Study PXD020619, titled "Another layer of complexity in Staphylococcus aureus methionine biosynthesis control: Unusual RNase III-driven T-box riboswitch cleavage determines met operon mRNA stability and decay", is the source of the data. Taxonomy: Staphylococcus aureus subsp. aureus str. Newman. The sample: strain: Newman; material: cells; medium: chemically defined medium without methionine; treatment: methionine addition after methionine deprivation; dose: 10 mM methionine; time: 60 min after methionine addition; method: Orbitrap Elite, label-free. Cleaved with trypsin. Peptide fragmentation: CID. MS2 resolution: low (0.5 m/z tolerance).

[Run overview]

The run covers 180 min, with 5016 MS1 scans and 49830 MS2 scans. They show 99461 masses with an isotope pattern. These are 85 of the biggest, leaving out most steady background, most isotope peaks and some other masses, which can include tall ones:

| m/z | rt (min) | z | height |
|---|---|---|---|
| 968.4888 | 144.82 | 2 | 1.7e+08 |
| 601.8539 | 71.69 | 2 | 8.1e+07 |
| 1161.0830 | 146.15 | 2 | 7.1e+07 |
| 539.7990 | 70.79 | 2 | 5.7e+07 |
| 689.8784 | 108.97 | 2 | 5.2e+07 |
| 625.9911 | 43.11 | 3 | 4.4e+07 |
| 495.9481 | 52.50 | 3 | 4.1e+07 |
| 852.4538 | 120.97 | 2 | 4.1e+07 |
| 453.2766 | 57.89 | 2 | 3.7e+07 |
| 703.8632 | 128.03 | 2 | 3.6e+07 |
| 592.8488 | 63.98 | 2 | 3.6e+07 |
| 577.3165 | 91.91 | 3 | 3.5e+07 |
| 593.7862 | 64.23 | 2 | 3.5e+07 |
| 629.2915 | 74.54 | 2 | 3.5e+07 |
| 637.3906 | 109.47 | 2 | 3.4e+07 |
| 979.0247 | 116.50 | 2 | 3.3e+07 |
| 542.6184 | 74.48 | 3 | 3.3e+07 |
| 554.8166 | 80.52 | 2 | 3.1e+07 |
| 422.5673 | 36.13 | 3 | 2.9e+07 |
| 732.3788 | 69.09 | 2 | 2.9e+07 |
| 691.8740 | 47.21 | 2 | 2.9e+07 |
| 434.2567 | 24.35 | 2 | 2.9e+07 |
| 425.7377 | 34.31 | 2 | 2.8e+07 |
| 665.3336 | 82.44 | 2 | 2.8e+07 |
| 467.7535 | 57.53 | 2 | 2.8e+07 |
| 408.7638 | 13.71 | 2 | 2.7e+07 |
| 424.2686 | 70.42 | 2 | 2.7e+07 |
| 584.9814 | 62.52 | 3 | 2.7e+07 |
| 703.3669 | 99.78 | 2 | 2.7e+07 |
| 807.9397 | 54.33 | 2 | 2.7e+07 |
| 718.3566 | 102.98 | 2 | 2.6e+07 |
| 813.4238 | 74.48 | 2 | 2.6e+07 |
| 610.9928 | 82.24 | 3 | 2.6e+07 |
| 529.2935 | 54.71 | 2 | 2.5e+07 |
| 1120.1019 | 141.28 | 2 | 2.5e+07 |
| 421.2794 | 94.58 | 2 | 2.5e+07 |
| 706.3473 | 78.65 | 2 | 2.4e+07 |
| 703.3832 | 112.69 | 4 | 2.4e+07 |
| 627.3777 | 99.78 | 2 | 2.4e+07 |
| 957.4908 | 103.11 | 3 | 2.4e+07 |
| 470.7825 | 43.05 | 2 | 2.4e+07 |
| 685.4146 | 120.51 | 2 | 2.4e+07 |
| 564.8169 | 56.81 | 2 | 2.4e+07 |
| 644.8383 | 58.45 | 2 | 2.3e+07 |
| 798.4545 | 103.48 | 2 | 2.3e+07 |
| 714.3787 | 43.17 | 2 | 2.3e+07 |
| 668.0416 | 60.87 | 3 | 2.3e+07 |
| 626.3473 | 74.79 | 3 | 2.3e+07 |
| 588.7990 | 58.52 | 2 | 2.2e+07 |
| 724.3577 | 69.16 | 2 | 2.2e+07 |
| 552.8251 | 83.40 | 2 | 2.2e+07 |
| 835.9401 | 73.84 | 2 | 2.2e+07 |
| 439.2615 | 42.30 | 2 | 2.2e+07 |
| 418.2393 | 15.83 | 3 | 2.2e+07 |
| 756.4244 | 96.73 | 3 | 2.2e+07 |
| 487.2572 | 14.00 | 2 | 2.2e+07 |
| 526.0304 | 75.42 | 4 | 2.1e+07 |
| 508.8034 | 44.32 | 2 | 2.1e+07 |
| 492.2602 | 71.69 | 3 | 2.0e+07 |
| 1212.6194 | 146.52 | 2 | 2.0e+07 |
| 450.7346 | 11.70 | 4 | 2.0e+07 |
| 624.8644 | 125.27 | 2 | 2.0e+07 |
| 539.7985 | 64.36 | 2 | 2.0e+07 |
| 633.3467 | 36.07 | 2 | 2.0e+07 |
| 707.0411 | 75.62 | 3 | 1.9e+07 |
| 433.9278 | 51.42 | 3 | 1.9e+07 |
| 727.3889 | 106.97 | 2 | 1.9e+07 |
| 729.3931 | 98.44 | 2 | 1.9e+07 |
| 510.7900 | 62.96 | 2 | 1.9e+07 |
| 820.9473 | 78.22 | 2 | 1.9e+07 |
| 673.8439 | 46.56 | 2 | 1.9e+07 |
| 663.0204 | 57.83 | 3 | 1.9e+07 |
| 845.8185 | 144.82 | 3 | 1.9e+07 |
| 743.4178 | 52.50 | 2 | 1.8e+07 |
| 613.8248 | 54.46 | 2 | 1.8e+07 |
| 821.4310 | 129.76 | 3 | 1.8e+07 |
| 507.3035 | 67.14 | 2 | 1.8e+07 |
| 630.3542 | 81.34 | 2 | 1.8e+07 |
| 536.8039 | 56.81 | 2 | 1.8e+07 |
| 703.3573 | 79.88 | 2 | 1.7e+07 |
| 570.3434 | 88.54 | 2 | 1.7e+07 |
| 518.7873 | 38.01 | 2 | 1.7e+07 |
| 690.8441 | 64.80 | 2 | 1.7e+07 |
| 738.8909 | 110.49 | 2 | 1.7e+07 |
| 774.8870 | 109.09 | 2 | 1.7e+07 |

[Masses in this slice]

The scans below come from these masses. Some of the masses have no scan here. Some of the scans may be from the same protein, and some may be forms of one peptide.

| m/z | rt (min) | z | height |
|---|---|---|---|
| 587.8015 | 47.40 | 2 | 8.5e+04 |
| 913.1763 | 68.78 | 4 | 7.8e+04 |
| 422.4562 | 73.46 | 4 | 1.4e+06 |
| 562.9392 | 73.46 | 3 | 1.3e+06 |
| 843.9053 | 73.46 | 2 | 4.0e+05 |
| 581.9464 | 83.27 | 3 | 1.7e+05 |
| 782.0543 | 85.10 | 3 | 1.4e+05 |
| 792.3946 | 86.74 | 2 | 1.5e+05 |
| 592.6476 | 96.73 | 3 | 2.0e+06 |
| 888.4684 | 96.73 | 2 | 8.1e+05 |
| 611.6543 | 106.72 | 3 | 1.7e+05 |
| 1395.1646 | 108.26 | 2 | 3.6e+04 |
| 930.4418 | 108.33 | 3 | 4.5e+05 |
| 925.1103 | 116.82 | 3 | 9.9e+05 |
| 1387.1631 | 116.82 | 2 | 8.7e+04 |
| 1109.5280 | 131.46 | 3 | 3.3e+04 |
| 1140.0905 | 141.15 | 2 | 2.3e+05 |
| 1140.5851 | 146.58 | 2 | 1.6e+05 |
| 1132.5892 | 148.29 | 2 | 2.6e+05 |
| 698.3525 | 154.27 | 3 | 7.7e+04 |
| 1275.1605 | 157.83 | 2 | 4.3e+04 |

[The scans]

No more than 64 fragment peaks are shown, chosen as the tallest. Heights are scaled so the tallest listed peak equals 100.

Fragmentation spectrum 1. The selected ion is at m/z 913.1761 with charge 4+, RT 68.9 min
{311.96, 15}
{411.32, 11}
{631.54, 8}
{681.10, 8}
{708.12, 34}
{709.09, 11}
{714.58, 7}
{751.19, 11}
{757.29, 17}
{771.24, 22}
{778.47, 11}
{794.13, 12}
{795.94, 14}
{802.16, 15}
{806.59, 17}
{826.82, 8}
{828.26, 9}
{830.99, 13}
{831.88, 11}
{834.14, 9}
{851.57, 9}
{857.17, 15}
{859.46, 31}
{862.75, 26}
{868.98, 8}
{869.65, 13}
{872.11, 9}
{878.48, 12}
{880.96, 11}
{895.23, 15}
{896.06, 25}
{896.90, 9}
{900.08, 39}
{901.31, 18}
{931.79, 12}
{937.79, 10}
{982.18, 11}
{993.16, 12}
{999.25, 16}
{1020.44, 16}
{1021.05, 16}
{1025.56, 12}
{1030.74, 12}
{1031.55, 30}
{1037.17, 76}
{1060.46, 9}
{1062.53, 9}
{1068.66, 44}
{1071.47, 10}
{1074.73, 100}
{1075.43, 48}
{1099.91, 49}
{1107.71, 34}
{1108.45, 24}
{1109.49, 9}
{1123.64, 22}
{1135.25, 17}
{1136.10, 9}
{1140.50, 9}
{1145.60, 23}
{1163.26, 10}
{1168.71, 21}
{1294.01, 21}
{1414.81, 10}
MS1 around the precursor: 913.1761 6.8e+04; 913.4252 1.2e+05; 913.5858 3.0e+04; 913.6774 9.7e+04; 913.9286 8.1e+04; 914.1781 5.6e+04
Proposed sequence: ESLVINGDHVTTDAGTGC(+57.02)VHTAPGHGEDDYIVGQK (99%)
Fragment matches: [(411.32, "b4-H2O+"), (681.10, "y19+++"), (708.12, "y13++"), (714.58, "y20+++"), (757.29, "y22+++"), (794.13, "y15++"), (828.26, "b8+"), (896.06, "y26+++"), (1020.44, "y19++"), (1037.17, "y30+++"), (1071.47, "y20++"), (1074.73, "y31+++"), (1099.91, "y21++"), (1107.71, "y32+++"), (1123.64, "y10+"), (1135.25, "y22++"), (1294.01, "y25++"), (1414.81, "y13+ or b28++")]

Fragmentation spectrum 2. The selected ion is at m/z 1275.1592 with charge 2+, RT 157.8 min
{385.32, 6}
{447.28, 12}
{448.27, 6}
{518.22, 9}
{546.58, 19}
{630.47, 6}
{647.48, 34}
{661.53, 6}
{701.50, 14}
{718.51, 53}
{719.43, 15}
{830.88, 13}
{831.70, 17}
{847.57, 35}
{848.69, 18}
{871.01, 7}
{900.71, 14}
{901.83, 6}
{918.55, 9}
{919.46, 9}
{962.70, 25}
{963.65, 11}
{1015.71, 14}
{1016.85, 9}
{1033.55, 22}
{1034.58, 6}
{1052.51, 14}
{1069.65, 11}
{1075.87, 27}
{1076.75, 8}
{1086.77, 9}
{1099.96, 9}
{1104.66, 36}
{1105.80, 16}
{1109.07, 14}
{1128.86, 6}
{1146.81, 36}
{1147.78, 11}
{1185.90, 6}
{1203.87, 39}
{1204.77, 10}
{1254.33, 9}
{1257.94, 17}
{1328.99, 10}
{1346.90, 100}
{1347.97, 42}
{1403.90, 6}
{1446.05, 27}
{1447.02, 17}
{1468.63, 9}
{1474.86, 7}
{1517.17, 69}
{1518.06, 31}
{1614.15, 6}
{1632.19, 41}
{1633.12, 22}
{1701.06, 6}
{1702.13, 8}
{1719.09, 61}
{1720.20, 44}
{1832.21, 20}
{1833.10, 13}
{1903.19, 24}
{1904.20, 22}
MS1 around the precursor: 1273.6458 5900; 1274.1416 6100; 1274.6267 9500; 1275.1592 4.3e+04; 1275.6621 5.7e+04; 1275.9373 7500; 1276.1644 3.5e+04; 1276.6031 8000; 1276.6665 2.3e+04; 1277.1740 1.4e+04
Proposed sequence: (+57.02)-YIIAEALSDAVAEALDWDKASIK (75%)
Fragment matches: [(447.28, "b3+"), (546.58, "y5+"), (630.47, "b5-NH3+"), (647.48, "b5+"), (661.53, "y6+"), (718.51, "b6+"), (719.43, "b6+ isotope"), (831.70, "b7+"), (847.57, "y7+"), (848.69, "y7+ isotope"), (900.71, "b8-H2O+"), (901.83, "b8-H2O+ isotope"), (918.55, "b8+"), (962.70, "y8+"), (963.65, "y8+ isotope"), (1015.71, "b9-H2O+"), (1016.85, "b9-H2O+ isotope"), (1033.55, "b9+"), (1034.58, "b9+ isotope"), (1052.51, "y20++"), (1075.87, "y9+"), (1086.77, "b10-H2O+"), (1099.96, "y21-H2O++"), (1104.66, "b10+"), (1105.80, "b10+ isotope"), (1109.07, "y21++"), (1128.86, "y10-H2O+"), (1146.81, "y10+"), (1147.78, "y10+ isotope"), (1185.90, "b11-H2O+"), (1203.87, "b11+"), (1204.77, "b11+ isotope"), (1257.94, "y11-H2O+"), (1328.99, "y12-H2O+"), (1346.90, "y12+"), (1347.97, "y12+ isotope"), (1403.90, "b13+"), (1446.05, "y13+"), (1447.02, "y13+ isotope"), (1474.86, "b14+"), (1517.17, "y14+"), (1518.06, "y14+ isotope"), (1614.15, "y15-H2O+"), (1632.19, "y15+"), (1633.12, "y15+ isotope"), (1701.06, "y16-H2O+"), (1702.13, "y16-NH3+"), (1719.09, "y16+"), (1720.20, "y16+ isotope"), (1832.21, "y17+"), (1833.10, "y17+ isotope"), (1903.19, "y18+"), (1904.20, "y18+ isotope")]

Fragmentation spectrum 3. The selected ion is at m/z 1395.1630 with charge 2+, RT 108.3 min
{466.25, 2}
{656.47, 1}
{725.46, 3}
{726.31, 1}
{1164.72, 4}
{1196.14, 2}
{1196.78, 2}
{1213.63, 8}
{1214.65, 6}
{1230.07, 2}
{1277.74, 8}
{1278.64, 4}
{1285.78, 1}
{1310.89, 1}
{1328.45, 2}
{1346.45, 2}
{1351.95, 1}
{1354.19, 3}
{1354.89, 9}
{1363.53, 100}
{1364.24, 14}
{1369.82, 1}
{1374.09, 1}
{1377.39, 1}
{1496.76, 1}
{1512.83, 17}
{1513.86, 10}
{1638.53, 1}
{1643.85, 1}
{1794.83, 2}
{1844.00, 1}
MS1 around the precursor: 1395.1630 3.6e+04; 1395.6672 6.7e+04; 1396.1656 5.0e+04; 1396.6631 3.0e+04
Proposed sequence: GVLETRPELSFPADM(+15.99)YLEGSDQYR (85%)
Fragment matches: [(466.25, "y3+"), (656.47, "b6+"), (1196.14, "y20++"), (1277.74, "y10+"), (1278.64, "y10+ isotope"), (1512.83, "b14+"), (1513.86, "b14+ isotope")]

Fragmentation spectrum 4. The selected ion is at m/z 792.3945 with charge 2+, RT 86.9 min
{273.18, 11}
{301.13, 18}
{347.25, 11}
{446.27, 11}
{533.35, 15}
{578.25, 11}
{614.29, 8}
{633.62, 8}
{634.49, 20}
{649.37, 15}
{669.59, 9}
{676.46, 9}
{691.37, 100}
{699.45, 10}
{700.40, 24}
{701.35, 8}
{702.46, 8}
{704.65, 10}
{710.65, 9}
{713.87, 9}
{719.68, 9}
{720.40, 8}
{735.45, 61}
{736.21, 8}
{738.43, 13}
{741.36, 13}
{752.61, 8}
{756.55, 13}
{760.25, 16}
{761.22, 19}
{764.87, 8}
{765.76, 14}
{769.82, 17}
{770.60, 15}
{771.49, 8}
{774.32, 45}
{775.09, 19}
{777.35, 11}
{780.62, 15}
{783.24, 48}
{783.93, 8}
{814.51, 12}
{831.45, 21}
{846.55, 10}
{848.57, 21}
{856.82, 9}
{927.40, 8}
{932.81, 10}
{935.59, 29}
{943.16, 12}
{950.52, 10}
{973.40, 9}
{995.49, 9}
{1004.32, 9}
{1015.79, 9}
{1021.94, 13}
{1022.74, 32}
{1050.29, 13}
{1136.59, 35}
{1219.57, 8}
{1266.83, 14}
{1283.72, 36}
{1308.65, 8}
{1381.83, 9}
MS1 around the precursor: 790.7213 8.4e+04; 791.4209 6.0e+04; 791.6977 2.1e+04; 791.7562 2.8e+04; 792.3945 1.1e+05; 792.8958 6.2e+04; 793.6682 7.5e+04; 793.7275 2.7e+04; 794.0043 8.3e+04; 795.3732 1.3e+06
Proposed sequence: (+57.02)-GWFNSSITTSVATR (65%)
Fragment matches: [(273.18, "a2+"), (301.13, "b2+"), (347.25, "y3+"), (446.27, "y4+"), (533.35, "y5+"), (634.49, "y6+"), (649.37, "b5+"), (735.45, "y7+"), (783.24, "p-H2O++"), (831.45, "b7-H2O+"), (848.57, "y8+"), (935.59, "y9+"), (950.52, "b8+"), (1022.74, "y10+"), (1136.59, "y11+"), (1219.57, "b11-H2O+"), (1283.72, "y12+"), (1308.65, "b12+")]

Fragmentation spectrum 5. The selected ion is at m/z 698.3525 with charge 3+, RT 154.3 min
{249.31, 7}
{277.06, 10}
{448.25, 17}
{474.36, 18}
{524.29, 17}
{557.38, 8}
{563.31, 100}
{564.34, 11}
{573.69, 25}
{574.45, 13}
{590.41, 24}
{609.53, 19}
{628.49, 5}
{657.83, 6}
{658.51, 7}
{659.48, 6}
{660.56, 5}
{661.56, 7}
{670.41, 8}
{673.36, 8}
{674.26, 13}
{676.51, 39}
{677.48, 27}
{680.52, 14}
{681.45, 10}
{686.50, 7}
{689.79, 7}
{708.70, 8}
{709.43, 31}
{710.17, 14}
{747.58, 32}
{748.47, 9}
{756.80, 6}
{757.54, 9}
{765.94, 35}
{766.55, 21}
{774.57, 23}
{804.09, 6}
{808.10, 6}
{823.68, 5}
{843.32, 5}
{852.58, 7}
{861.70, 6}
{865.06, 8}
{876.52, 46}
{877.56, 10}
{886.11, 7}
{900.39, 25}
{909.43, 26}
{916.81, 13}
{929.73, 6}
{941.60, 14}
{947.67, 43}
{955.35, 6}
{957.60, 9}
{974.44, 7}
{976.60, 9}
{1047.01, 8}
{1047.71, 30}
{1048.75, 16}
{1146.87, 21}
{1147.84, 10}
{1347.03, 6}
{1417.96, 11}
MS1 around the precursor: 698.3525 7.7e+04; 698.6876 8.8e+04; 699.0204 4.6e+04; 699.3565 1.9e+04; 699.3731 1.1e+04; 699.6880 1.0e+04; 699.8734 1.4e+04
Proposed sequence: YIIAEALSDAVAEALDWDK (99%)
Fragment matches: [(249.31, "a2+"), (277.06, "b2+"), (448.25, "y3+"), (474.36, "y8++"), (563.31, "y4+"), (564.34, "y4+ isotope"), (590.41, "b5+"), (609.53, "b12++"), (658.51, "y5-H2O+"), (661.56, "b6+"), (674.26, "b13++"), (676.51, "y5+"), (709.43, "b14++"), (747.58, "y6+"), (748.47, "y6+ isotope"), (765.94, "b15++"), (774.57, "b7+"), (808.10, "y15-H2O++"), (823.68, "b16++"), (852.58, "y16++"), (861.70, "b8+"), (876.52, "y7+"), (877.56, "y7+ isotope"), (909.43, "y17++"), (916.81, "b17++"), (947.67, "y8+"), (974.44, "b18++"), (976.60, "b9+"), (1047.71, "b10+"), (1048.75, "b10+ isotope"), (1146.87, "b11+"), (1147.84, "b11+ isotope"), (1347.03, "b13+"), (1417.96, "b14+")]

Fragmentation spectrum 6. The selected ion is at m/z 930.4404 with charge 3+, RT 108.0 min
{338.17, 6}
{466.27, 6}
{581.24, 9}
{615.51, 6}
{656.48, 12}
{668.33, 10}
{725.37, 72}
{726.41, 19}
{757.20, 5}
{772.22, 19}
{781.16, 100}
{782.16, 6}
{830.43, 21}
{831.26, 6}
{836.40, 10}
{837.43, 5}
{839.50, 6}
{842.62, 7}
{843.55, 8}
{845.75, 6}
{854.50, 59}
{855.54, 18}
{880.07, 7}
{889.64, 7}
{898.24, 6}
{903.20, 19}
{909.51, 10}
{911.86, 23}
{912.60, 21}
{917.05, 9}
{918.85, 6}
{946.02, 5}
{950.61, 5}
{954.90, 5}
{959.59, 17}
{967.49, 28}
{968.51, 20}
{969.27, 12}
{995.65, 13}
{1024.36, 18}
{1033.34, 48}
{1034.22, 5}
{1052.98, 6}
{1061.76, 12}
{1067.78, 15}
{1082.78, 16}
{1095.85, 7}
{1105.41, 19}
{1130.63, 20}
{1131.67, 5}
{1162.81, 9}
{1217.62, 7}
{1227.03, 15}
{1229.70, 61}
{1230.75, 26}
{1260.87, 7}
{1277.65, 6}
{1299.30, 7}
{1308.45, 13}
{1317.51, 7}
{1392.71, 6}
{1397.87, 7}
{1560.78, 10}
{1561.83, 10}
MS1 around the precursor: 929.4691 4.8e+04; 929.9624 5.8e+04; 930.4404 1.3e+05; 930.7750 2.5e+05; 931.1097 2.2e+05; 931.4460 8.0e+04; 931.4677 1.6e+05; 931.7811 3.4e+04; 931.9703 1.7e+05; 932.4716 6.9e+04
The same neutral mass as scan 3, at another charge and at about the same time. Shared peaks include scan 3's b6+, y3+ and y10+.
Proposed sequence: GVLETRPELSFPADM(+15.99)YLEGSDQYR (99%)
Fragment matches: [(338.17, "y2+"), (466.27, "y3+"), (581.24, "y4+"), (615.51, "b11++"), (656.48, "b6+"), (668.33, "y5+"), (725.37, "y6+"), (726.41, "y6+ isotope"), (757.20, "b14++"), (781.16, "y13++"), (830.43, "b15++"), (836.40, "y7-H2O+"), (854.50, "y7+ or y14++"), (898.24, "y15++"), (903.20, "b16-H2O++"), (911.86, "y23+++ or b16++"), (950.61, "y8-NH3+"), (959.59, "b17-H2O++"), (967.49, "y8+"), (995.65, "b9+"), (1024.36, "b18-H2O++"), (1033.34, "b18++"), (1061.76, "b19++"), (1067.78, "y18++"), (1082.78, "b10+"), (1105.41, "b20++"), (1130.63, "y9+"), (1131.67, "y9+ isotope"), (1162.81, "b21++"), (1217.62, "b22-H2O++"), (1227.03, "b22++"), (1229.70, "b11+"), (1230.75, "b11+ isotope"), (1260.87, "y21++"), (1277.65, "y10+"), (1299.30, "b23-H2O++"), (1308.45, "b23++ or y22-H2O++"), (1392.71, "y11+"), (1397.87, "b13+"), (1560.78, "y13+"), (1561.83, "y13+ isotope")]

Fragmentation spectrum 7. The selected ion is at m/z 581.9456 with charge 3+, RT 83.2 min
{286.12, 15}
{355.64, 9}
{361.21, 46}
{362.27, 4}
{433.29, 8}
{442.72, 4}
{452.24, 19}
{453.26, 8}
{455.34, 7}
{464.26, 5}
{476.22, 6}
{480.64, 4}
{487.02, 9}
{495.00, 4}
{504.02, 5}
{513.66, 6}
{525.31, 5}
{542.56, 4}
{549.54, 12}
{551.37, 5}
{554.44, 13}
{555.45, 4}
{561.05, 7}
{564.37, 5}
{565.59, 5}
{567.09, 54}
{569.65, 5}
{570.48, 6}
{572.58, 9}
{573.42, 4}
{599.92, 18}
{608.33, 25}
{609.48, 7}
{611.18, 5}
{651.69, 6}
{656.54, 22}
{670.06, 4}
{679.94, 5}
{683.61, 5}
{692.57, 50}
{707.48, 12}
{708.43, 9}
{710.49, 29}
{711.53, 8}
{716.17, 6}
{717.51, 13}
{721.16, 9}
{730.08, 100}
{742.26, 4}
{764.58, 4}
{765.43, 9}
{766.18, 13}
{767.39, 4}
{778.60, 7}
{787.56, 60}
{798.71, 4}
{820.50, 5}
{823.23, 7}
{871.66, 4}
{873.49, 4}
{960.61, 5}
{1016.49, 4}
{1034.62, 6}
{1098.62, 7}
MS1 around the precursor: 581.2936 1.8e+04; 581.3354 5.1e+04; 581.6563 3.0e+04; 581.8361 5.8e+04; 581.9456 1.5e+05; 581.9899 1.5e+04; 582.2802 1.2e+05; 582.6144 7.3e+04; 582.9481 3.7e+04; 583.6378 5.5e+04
Proposed sequence: (+57.02)-LDFITHSYPHDWR (80%)
Fragment matches: [(286.12, "b2+"), (355.64, "y5++"), (361.21, "y2+"), (362.27, "y2+ isotope"), (433.29, "b3+"), (476.22, "y3+"), (487.02, "y11+++"), (549.54, "y8++"), (599.92, "y9++"), (656.54, "y10++"), (692.57, "b11++"), (710.49, "y5+"), (711.53, "y5+ isotope"), (721.16, "y11-H2O++"), (730.08, "y11++"), (787.56, "y12++"), (871.66, "b7+"), (873.49, "y6+"), (960.61, "y7+"), (1034.62, "b8+")]

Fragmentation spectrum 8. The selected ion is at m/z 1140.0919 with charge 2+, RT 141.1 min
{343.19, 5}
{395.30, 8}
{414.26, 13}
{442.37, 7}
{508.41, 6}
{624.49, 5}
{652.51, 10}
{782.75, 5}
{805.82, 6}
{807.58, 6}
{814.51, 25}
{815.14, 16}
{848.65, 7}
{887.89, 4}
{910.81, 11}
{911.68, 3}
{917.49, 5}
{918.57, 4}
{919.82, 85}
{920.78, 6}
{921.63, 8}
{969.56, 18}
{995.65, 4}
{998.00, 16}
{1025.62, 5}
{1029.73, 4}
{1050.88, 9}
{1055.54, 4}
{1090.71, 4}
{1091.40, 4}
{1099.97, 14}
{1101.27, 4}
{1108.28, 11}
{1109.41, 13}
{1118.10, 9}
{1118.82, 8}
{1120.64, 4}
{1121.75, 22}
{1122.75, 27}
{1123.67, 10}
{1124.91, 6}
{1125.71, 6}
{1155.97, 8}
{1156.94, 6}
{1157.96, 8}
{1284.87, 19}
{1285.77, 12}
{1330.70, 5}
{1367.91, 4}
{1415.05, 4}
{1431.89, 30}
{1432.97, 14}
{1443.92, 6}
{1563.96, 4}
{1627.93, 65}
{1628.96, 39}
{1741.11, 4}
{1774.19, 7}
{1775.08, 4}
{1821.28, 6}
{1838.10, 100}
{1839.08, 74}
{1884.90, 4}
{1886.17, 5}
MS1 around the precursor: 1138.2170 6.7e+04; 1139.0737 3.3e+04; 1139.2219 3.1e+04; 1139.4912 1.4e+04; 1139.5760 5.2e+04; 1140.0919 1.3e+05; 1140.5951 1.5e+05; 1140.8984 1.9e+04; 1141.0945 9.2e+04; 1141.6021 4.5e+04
Proposed sequence: VWGVPLPVFYAENGEIIM(+15.99)TK (99%)
Fragment matches: [(343.19, "b3+"), (395.30, "y3+"), (414.26, "a4+"), (442.37, "b4+"), (508.41, "y4+"), (624.49, "a6+"), (652.51, "b6+"), (807.58, "y7+"), (814.51, "y14++"), (848.65, "b8+"), (910.81, "y16-H2O++"), (919.82, "y16++"), (921.63, "y8+"), (995.65, "b9+"), (998.00, "y18++"), (1050.88, "y9+"), (1090.71, "y19++"), (1121.75, "y10+"), (1284.87, "y11+"), (1285.77, "y11+ isotope"), (1431.89, "y12+"), (1432.97, "y12+ isotope"), (1627.93, "y14+"), (1628.96, "y14+ isotope"), (1741.11, "y15+"), (1838.10, "y16+"), (1839.08, "y16+ isotope")]

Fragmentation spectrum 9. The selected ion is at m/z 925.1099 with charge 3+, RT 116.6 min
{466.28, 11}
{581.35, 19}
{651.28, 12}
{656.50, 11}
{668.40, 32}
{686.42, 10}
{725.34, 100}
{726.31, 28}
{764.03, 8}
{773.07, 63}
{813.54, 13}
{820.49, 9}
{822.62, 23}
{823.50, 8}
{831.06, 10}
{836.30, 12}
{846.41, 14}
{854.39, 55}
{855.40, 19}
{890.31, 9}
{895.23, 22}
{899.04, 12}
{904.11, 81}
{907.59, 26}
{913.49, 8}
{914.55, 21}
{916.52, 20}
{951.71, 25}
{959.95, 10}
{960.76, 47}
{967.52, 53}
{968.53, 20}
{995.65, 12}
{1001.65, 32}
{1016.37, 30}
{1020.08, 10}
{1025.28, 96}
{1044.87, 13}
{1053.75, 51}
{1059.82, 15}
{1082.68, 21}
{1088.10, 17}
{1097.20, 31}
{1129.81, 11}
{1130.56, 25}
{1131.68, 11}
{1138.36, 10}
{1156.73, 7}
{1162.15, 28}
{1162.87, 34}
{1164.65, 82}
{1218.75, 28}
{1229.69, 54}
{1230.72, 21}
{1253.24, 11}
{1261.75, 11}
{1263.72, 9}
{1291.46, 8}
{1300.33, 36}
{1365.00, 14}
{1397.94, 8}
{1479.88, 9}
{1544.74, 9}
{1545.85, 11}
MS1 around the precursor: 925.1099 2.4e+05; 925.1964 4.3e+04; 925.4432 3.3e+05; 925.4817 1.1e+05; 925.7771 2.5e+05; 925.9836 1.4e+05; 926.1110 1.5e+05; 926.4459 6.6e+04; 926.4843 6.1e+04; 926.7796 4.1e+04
Against scan 6, this peptide measures about 15.99 Da lighter. The peaks in common include that scan's b10+, b11+, y3+, y4+, y5+, y6+, y8+ and y9+. Shifted by that mass, divided by the ion's charge: that scan's b15++ to 822.62, b18++ to 1025.28, b19++ to 1053.75, b20++ to 1097.20, b22++ to 1218.75.
Proposed sequence: GVLETRPELSFPADMYLEGSDQYR (99%)
Fragment matches: [(466.28, "y3+"), (581.35, "y4+"), (651.28, "y5-NH3+"), (656.50, "b6+"), (668.40, "y5+"), (725.34, "y6+"), (726.31, "y6+ isotope"), (764.03, "y13-H2O++"), (773.07, "y13++"), (813.54, "b15-H2O++"), (822.62, "b15++"), (846.41, "y14++"), (854.39, "y7+"), (855.40, "y7+ isotope"), (890.31, "y15++"), (904.11, "b16++"), (951.71, "b17-H2O++"), (960.76, "b17++"), (967.52, "y8+"), (968.53, "y8+ isotope"), (995.65, "b9+"), (1025.28, "b18++"), (1053.75, "b19++"), (1059.82, "y18++"), (1082.68, "b10+"), (1088.10, "b20-H2O++"), (1097.20, "b20++"), (1130.56, "y9+"), (1131.68, "y9+ isotope"), (1218.75, "b22++"), (1229.69, "b11+"), (1230.72, "b11+ isotope"), (1300.33, "b23++"), (1544.74, "y13+"), (1545.85, "y13+ isotope")]

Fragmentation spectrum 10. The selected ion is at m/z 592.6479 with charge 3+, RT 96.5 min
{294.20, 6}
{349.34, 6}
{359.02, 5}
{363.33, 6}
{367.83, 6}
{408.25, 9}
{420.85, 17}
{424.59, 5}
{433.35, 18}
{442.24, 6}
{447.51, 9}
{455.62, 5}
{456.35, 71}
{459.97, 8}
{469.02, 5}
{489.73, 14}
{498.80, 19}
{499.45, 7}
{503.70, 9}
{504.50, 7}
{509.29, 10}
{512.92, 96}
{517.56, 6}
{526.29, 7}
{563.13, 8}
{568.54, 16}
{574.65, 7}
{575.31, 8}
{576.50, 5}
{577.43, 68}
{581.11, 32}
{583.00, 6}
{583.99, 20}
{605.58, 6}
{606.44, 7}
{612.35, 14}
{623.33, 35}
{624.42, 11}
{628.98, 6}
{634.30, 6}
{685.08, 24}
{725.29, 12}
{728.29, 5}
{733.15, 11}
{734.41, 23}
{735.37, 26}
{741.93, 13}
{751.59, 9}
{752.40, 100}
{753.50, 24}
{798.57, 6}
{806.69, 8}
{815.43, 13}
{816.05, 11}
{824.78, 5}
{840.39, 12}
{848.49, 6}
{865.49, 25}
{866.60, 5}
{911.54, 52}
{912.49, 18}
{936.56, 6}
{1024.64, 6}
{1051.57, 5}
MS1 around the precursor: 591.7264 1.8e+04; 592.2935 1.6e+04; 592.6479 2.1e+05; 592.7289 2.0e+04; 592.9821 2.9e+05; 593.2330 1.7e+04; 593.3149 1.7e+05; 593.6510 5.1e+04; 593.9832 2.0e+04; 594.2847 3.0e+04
Proposed sequence: VRQDILDAIENTNFK (99%)
Fragment matches: [(294.20, "y2+"), (363.33, "b6++"), (408.25, "y3+"), (420.85, "b7++"), (433.35, "y7++"), (447.51, "b8-H2O++"), (456.35, "b8++"), (509.29, "y4+"), (512.92, "b9++"), (526.29, "y9++"), (568.54, "b10-H2O++"), (577.43, "b10++"), (583.00, "y10++"), (612.35, "b5+"), (623.33, "y5+"), (624.42, "y5+ isotope"), (634.30, "b11++"), (685.08, "b12++"), (725.29, "b6+"), (734.41, "y6-H2O+"), (735.37, "y6-NH3+"), (741.93, "b13++"), (752.40, "y6+"), (753.50, "y6+ isotope"), (815.43, "b14++"), (840.39, "b7+"), (865.49, "y7+"), (866.60, "y7+ isotope"), (911.54, "b8+"), (912.49, "b8+ isotope"), (936.56, "y8+"), (1024.64, "b9+"), (1051.57, "y9+")]

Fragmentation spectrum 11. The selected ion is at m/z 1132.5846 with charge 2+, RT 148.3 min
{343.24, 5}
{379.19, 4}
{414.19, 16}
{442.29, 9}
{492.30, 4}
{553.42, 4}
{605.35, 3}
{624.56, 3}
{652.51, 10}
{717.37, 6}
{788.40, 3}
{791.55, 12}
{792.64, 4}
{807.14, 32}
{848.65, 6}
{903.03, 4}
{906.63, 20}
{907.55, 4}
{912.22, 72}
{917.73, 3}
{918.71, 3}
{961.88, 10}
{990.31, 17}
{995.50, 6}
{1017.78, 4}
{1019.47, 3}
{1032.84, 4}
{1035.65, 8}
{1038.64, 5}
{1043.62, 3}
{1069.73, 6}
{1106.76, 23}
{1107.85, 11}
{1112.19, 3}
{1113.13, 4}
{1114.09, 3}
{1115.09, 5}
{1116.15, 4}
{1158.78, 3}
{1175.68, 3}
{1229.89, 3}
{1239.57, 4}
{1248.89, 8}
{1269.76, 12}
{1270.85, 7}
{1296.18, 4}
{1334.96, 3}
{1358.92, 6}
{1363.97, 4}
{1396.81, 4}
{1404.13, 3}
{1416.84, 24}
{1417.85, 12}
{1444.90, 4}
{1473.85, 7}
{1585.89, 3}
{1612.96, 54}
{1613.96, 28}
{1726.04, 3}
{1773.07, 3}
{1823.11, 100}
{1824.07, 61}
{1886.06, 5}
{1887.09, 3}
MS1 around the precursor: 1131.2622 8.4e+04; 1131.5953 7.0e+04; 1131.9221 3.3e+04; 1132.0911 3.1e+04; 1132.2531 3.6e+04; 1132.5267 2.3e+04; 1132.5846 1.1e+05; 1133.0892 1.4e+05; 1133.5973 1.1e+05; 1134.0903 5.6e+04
Relative to scan 8, the neutral mass is about 15.01 Da lighter. The peaks in common include that scan's b3+, b4+, b6+ and b8+. Moved by the same mass: scan 8's y8+ to 906.63, y9+ to 1035.65, y10+ to 1106.76, y11+ to 1269.76, y12+ to 1416.84.
Proposed sequence: VWGVPLPVFYAEN(+0.98)GEIIMTK (99%)
Fragment matches: [(343.24, "b3+"), (442.29, "b4+"), (492.30, "y4+"), (624.56, "a6+"), (652.51, "b6+"), (791.55, "y7+"), (792.64, "y7+ isotope"), (807.14, "y14++"), (848.65, "b8+"), (906.63, "y8+"), (907.55, "y8+ isotope"), (912.22, "y16++"), (961.88, "y17++"), (990.31, "y18++"), (1017.78, "y9-H2O+"), (1035.65, "y9+"), (1106.76, "y10+"), (1107.85, "y10+ isotope"), (1158.78, "b10+"), (1229.89, "b11+"), (1269.76, "y11+"), (1270.85, "y11+ isotope"), (1358.92, "b12+"), (1416.84, "y12+"), (1417.85, "y12+ isotope"), (1473.85, "b13+"), (1612.96, "y14+"), (1613.96, "y14+ isotope"), (1726.04, "y15+"), (1773.07, "b16+"), (1823.11, "y16+"), (1824.07, "y16+ isotope"), (1886.06, "b17+"), (1887.09, "b17+ isotope")]

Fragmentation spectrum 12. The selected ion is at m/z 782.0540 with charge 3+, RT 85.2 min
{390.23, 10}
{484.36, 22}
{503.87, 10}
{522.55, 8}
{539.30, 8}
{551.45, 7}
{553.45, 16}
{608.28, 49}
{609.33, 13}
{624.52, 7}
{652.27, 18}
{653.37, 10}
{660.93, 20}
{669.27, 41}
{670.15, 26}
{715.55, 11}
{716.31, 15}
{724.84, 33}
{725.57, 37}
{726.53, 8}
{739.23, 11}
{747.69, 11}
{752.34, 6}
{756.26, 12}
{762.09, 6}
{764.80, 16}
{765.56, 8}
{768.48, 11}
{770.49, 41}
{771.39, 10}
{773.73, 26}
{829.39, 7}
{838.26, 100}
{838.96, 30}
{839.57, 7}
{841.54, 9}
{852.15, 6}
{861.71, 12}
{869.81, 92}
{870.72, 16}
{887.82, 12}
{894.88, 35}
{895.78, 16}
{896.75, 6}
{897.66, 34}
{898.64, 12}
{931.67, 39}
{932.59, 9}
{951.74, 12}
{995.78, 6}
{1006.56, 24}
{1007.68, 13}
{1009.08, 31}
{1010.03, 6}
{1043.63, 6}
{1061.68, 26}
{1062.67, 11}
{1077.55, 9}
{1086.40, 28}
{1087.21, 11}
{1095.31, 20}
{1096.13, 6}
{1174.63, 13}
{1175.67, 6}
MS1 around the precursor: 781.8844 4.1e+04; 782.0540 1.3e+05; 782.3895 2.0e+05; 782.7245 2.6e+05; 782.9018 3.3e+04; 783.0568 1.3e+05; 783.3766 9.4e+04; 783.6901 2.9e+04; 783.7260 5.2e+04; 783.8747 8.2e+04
Proposed sequence: EAKDLLPEGFTHPGSPN(+0.98)GTFTK (80%)
Fragment matches: [(503.87, "y10++"), (539.30, "b5-H2O+"), (553.45, "y5+"), (660.93, "b12-H2O++"), (724.84, "y14++"), (838.26, "y16++"), (838.96, "b16++"), (894.88, "y17++"), (1006.56, "y10+"), (1007.68, "y10+ isotope")]

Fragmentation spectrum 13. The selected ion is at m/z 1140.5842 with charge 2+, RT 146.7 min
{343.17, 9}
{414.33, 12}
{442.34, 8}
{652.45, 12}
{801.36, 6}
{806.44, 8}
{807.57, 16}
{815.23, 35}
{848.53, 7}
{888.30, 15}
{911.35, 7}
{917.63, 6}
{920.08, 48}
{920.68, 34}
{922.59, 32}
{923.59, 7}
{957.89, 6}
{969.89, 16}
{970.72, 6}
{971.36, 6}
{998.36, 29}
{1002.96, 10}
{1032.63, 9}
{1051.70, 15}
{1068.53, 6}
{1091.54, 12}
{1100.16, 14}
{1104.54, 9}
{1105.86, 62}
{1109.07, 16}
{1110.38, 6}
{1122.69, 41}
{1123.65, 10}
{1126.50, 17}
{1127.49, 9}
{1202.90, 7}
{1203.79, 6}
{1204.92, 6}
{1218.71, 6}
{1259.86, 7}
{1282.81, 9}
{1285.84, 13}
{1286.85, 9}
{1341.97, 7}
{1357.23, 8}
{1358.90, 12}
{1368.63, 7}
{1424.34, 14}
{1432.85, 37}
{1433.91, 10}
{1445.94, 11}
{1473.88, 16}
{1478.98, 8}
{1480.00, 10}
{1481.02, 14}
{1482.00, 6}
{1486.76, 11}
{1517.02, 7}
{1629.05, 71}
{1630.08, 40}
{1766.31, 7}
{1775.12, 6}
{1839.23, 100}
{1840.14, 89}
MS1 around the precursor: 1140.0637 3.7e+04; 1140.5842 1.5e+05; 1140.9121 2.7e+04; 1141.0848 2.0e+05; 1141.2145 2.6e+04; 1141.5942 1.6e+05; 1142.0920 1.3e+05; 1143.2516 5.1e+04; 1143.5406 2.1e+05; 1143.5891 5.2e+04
Compared with scan 8, the neutral mass is about 0.98 Da heavier. Recurring here: scan 8's b3+, b4+, b6+, b8+, y7+, y16++ and y18++.
Proposed sequence: VWGVPLPVFYAEN(+0.98)GEIIM(+15.99)TK (99%)
Fragment matches: [(343.17, "b3+"), (414.33, "a4+"), (442.34, "b4+"), (652.45, "b6+"), (807.57, "y7+"), (815.23, "y14++"), (848.53, "b8+"), (911.35, "y16-H2O++"), (920.08, "y16++"), (922.59, "y8+"), (923.59, "y8+ isotope"), (969.89, "y17++"), (998.36, "y18++"), (1051.70, "y9+"), (1091.54, "y19++"), (1122.69, "y10+"), (1123.65, "y10+ isotope"), (1285.84, "y11+"), (1286.85, "y11+ isotope"), (1358.90, "b12+"), (1432.85, "y12+"), (1433.91, "y12+ isotope"), (1445.94, "a13+"), (1473.88, "b13+"), (1629.05, "y14+"), (1630.08, "y14+ isotope"), (1839.23, "y16+"), (1840.14, "y16+ isotope")]

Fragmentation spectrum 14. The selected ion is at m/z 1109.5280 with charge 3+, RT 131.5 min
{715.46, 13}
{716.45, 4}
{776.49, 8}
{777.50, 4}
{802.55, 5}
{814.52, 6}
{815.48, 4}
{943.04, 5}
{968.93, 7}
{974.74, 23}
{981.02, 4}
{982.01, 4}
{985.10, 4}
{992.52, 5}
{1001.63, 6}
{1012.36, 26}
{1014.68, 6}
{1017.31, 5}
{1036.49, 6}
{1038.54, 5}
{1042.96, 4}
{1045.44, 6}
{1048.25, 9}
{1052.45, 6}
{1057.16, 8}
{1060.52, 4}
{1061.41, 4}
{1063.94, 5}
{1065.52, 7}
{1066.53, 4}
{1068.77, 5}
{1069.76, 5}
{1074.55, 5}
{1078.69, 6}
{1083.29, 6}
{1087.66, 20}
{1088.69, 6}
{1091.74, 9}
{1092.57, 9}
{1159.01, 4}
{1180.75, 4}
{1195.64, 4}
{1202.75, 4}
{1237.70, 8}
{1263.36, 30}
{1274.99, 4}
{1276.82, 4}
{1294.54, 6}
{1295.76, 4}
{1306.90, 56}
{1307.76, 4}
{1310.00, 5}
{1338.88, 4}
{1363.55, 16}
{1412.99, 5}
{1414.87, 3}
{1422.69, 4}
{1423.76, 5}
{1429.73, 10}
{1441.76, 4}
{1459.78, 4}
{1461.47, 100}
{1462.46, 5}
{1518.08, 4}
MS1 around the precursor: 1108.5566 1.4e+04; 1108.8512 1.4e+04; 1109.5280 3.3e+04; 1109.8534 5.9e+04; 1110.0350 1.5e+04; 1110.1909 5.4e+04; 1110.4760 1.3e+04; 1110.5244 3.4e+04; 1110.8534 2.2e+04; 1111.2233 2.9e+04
Proposed sequence: YELPVISPIDDKGVFTEEGGQFEGM(+15.99)FYDK (90%)
Fragment matches: [(715.46, "b6+"), (716.45, "b6+ isotope"), (776.49, "y6+"), (777.50, "y6+ isotope"), (802.55, "b7+"), (974.74, "y26+++"), (1012.36, "y27+++ or b9+"), (1042.96, "y18++"), (1052.45, "y8+"), (1091.74, "y19-H2O++"), (1237.70, "y10+"), (1263.36, "y22++"), (1294.54, "y11+"), (1306.90, "y23++"), (1363.55, "y24++"), (1423.76, "y12+"), (1461.47, "y26++")]

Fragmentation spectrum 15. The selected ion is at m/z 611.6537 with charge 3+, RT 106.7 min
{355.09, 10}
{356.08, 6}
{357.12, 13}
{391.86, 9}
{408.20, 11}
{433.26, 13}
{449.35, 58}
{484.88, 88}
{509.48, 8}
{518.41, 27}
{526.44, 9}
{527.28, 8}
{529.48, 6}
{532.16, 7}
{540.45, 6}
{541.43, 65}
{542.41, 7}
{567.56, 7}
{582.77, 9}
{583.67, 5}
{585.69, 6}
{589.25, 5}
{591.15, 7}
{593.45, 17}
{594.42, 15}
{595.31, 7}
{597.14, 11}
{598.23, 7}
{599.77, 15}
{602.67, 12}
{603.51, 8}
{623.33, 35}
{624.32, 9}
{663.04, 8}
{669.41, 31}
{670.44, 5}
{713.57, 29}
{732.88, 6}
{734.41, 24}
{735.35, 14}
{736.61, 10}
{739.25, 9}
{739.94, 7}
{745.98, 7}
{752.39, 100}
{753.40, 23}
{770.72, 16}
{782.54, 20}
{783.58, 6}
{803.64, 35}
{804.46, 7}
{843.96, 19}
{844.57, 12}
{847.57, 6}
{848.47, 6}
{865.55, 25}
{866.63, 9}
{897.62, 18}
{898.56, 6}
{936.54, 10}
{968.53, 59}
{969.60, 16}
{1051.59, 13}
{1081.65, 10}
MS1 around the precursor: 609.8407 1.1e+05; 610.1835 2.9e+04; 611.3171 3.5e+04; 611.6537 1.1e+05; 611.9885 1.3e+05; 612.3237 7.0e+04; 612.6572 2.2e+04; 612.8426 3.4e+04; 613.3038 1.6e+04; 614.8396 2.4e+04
Proposed sequence: (+57.02)-VRQDILDAIENTNFK (50%); else VRQD(+57.02)ILDAIENTNFK (10%)
The doubt is over which residue is modified.
Fragment matches, assuming the first: [(391.86, "b6++"), (408.20, "y3+"), (433.26, "y7++"), (449.35, "b7++"), (484.88, "b8++"), (526.44, "y9++"), (541.43, "b9++"), (582.77, "y10++"), (623.33, "y5+"), (624.32, "y5+ isotope"), (663.04, "b11++"), (669.41, "b5+"), (670.44, "b5+ isotope"), (713.57, "b12++"), (734.41, "y6-H2O+"), (752.39, "y6+"), (753.40, "y6+ isotope"), (770.72, "b13++"), (782.54, "b6+"), (783.58, "b6+ isotope"), (843.96, "b14++"), (865.55, "y7+"), (866.63, "y7+ isotope"), (897.62, "b7+"), (898.56, "b7+ isotope"), (936.54, "y8+"), (968.53, "b8+"), (969.60, "b8+ isotope"), (1051.59, "y9+"), (1081.65, "b9+")]

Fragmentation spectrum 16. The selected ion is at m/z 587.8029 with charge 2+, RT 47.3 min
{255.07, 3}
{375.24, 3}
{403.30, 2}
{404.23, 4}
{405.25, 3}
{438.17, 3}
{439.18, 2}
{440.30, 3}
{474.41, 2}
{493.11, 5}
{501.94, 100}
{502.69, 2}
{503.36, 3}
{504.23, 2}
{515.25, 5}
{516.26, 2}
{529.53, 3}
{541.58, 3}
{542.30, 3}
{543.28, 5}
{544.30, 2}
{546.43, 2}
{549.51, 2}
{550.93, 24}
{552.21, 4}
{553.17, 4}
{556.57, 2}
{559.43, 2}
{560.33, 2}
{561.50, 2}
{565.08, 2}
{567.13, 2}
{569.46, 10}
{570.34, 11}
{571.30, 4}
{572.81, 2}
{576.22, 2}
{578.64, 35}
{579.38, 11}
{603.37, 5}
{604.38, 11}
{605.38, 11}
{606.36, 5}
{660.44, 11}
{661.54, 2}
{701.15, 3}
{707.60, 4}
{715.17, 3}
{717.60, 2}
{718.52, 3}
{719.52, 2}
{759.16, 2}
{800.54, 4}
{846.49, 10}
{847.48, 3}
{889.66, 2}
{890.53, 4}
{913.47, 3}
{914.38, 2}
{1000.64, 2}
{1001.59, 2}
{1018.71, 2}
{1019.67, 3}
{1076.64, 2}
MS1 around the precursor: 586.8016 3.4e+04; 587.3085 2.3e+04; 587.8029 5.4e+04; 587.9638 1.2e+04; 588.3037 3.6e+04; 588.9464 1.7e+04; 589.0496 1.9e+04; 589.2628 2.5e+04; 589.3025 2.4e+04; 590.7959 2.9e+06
Proposed sequence: (+57.02)-DRGEWVISR (50%); else D(+57.02)RGEWVISR (35%)
The doubt is over which residue is modified.
Fragment matches, assuming the first: [(375.24, "y3+"), (474.41, "y4+"), (501.94, "y8++"), (515.25, "b4+"), (578.64, "p-H2O++"), (660.44, "y5+"), (661.54, "y5+ isotope"), (800.54, "b6+"), (846.49, "y7+"), (847.48, "y7+ isotope"), (913.47, "b7+"), (914.38, "b7+ isotope"), (1000.64, "b8+"), (1001.59, "b8+ isotope")]

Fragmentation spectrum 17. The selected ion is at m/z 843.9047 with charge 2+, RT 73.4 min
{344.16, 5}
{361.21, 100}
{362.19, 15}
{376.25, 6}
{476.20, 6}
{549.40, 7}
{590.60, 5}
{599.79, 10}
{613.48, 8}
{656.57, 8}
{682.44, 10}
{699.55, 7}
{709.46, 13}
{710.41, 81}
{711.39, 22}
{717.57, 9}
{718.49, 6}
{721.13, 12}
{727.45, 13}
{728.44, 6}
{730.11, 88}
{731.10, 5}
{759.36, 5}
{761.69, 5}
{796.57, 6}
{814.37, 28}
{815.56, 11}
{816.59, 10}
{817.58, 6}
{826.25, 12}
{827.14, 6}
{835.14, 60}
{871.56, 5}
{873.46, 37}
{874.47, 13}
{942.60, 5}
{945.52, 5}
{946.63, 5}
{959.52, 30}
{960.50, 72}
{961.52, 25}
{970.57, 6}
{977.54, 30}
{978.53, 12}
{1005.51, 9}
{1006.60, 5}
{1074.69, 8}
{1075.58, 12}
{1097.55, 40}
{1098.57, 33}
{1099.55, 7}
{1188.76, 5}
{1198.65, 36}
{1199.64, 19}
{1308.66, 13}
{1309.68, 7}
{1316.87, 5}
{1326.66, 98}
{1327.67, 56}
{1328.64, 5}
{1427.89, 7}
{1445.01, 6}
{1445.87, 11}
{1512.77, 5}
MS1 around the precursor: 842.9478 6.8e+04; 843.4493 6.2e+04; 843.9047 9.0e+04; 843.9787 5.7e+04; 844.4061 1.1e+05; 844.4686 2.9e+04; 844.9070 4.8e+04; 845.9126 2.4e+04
Proposed sequence: LDFITHSYPHDWR (99%)
Fragment matches: [(344.16, "y2-NH3+"), (361.21, "y2+"), (362.19, "y2+ isotope"), (376.25, "b3+"), (476.20, "y3+"), (549.40, "y8++"), (599.79, "y9++"), (613.48, "y4+"), (656.57, "y10++"), (709.46, "b6-H2O+"), (710.41, "y5+"), (711.39, "y5+ isotope"), (721.13, "y11-H2O++"), (727.45, "b6+"), (728.44, "b6+ isotope"), (730.11, "y11++"), (796.57, "b7-H2O+"), (814.37, "b7+"), (815.56, "b7+ isotope"), (835.14, "p-H2O++"), (873.46, "y6+"), (874.47, "y6+ isotope"), (942.60, "y7-H2O+"), (959.52, "b8-H2O+"), (960.50, "y7+"), (961.52, "y7+ isotope"), (977.54, "b8+"), (978.53, "b8+ isotope"), (1074.69, "b9+"), (1097.55, "y8+"), (1098.57, "y8+ isotope"), (1198.65, "y9+"), (1199.64, "y9+ isotope"), (1308.66, "b11-H2O+"), (1326.66, "b11+"), (1327.67, "b11+ isotope"), (1512.77, "b12+")]

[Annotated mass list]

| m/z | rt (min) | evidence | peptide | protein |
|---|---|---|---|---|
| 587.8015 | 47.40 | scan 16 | (+57.02)-DRGEWVISR (site uncertain) | ileS |
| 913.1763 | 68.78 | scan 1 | ESLVINGDHVTTDAGTGC(+57.02)VHTAPGHGEDDYIVGQK | ileS |
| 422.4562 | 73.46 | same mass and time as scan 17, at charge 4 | LDFITHSYPHDWR | ileS |
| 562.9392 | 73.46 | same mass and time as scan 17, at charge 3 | LDFITHSYPHDWR | ileS |
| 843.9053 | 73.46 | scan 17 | LDFITHSYPHDWR | ileS |
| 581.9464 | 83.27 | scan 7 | (+57.02)-LDFITHSYPHDWR (uncertain) | ileS, if the peptide is right |
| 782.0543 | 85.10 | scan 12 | EAKDLLPEGFTHPGSPN(+0.98)GTFTK (uncertain) | ileS, if the peptide is right |
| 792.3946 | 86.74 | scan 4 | (+57.02)-GWFNSSITTSVATR (uncertain) | ileS, if the peptide is right |
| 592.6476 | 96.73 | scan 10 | VRQDILDAIENTNFK | ileS |
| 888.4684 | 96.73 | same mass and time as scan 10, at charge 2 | VRQDILDAIENTNFK | ileS |
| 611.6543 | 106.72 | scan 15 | (+57.02)-VRQDILDAIENTNFK (only a guess) | ileS, if the peptide is right |
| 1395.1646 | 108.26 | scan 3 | GVLETRPELSFPADM(+15.99)YLEGSDQYR | ileS |
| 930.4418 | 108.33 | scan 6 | GVLETRPELSFPADM(+15.99)YLEGSDQYR | ileS |
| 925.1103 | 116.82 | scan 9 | GVLETRPELSFPADMYLEGSDQYR | ileS |
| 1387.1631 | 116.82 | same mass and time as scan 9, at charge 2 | GVLETRPELSFPADMYLEGSDQYR | ileS |
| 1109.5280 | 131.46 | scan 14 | YELPVISPIDDKGVFTEEGGQFEGM(+15.99)FYDK | ileS |
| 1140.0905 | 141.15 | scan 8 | VWGVPLPVFYAENGEIIM(+15.99)TK | ileS |
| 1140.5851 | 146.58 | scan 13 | VWGVPLPVFYAEN(+0.98)GEIIM(+15.99)TK | ileS |
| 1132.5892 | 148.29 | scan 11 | VWGVPLPVFYAEN(+0.98)GEIIMTK | ileS |
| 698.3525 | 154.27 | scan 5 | YIIAEALSDAVAEALDWDK | ileS |
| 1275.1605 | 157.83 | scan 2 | (+57.02)-YIIAEALSDAVAEALDWDKASIK (uncertain) | ileS, if the peptide is right |

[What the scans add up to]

- Scans 1, 3, 5, 6, 8, 9, 10, 11, 13, 14, 16 and 17: 8 peptides of Isoleucine--tRNA ligase (ileS, A6QG93). These scans cover residues 261-279, 306-369, 387-399, 419-433, 447-455, 458-477 and 537-560 of its 917 residues. Scans 2, 4, 7, 12 and 15 may belong here too.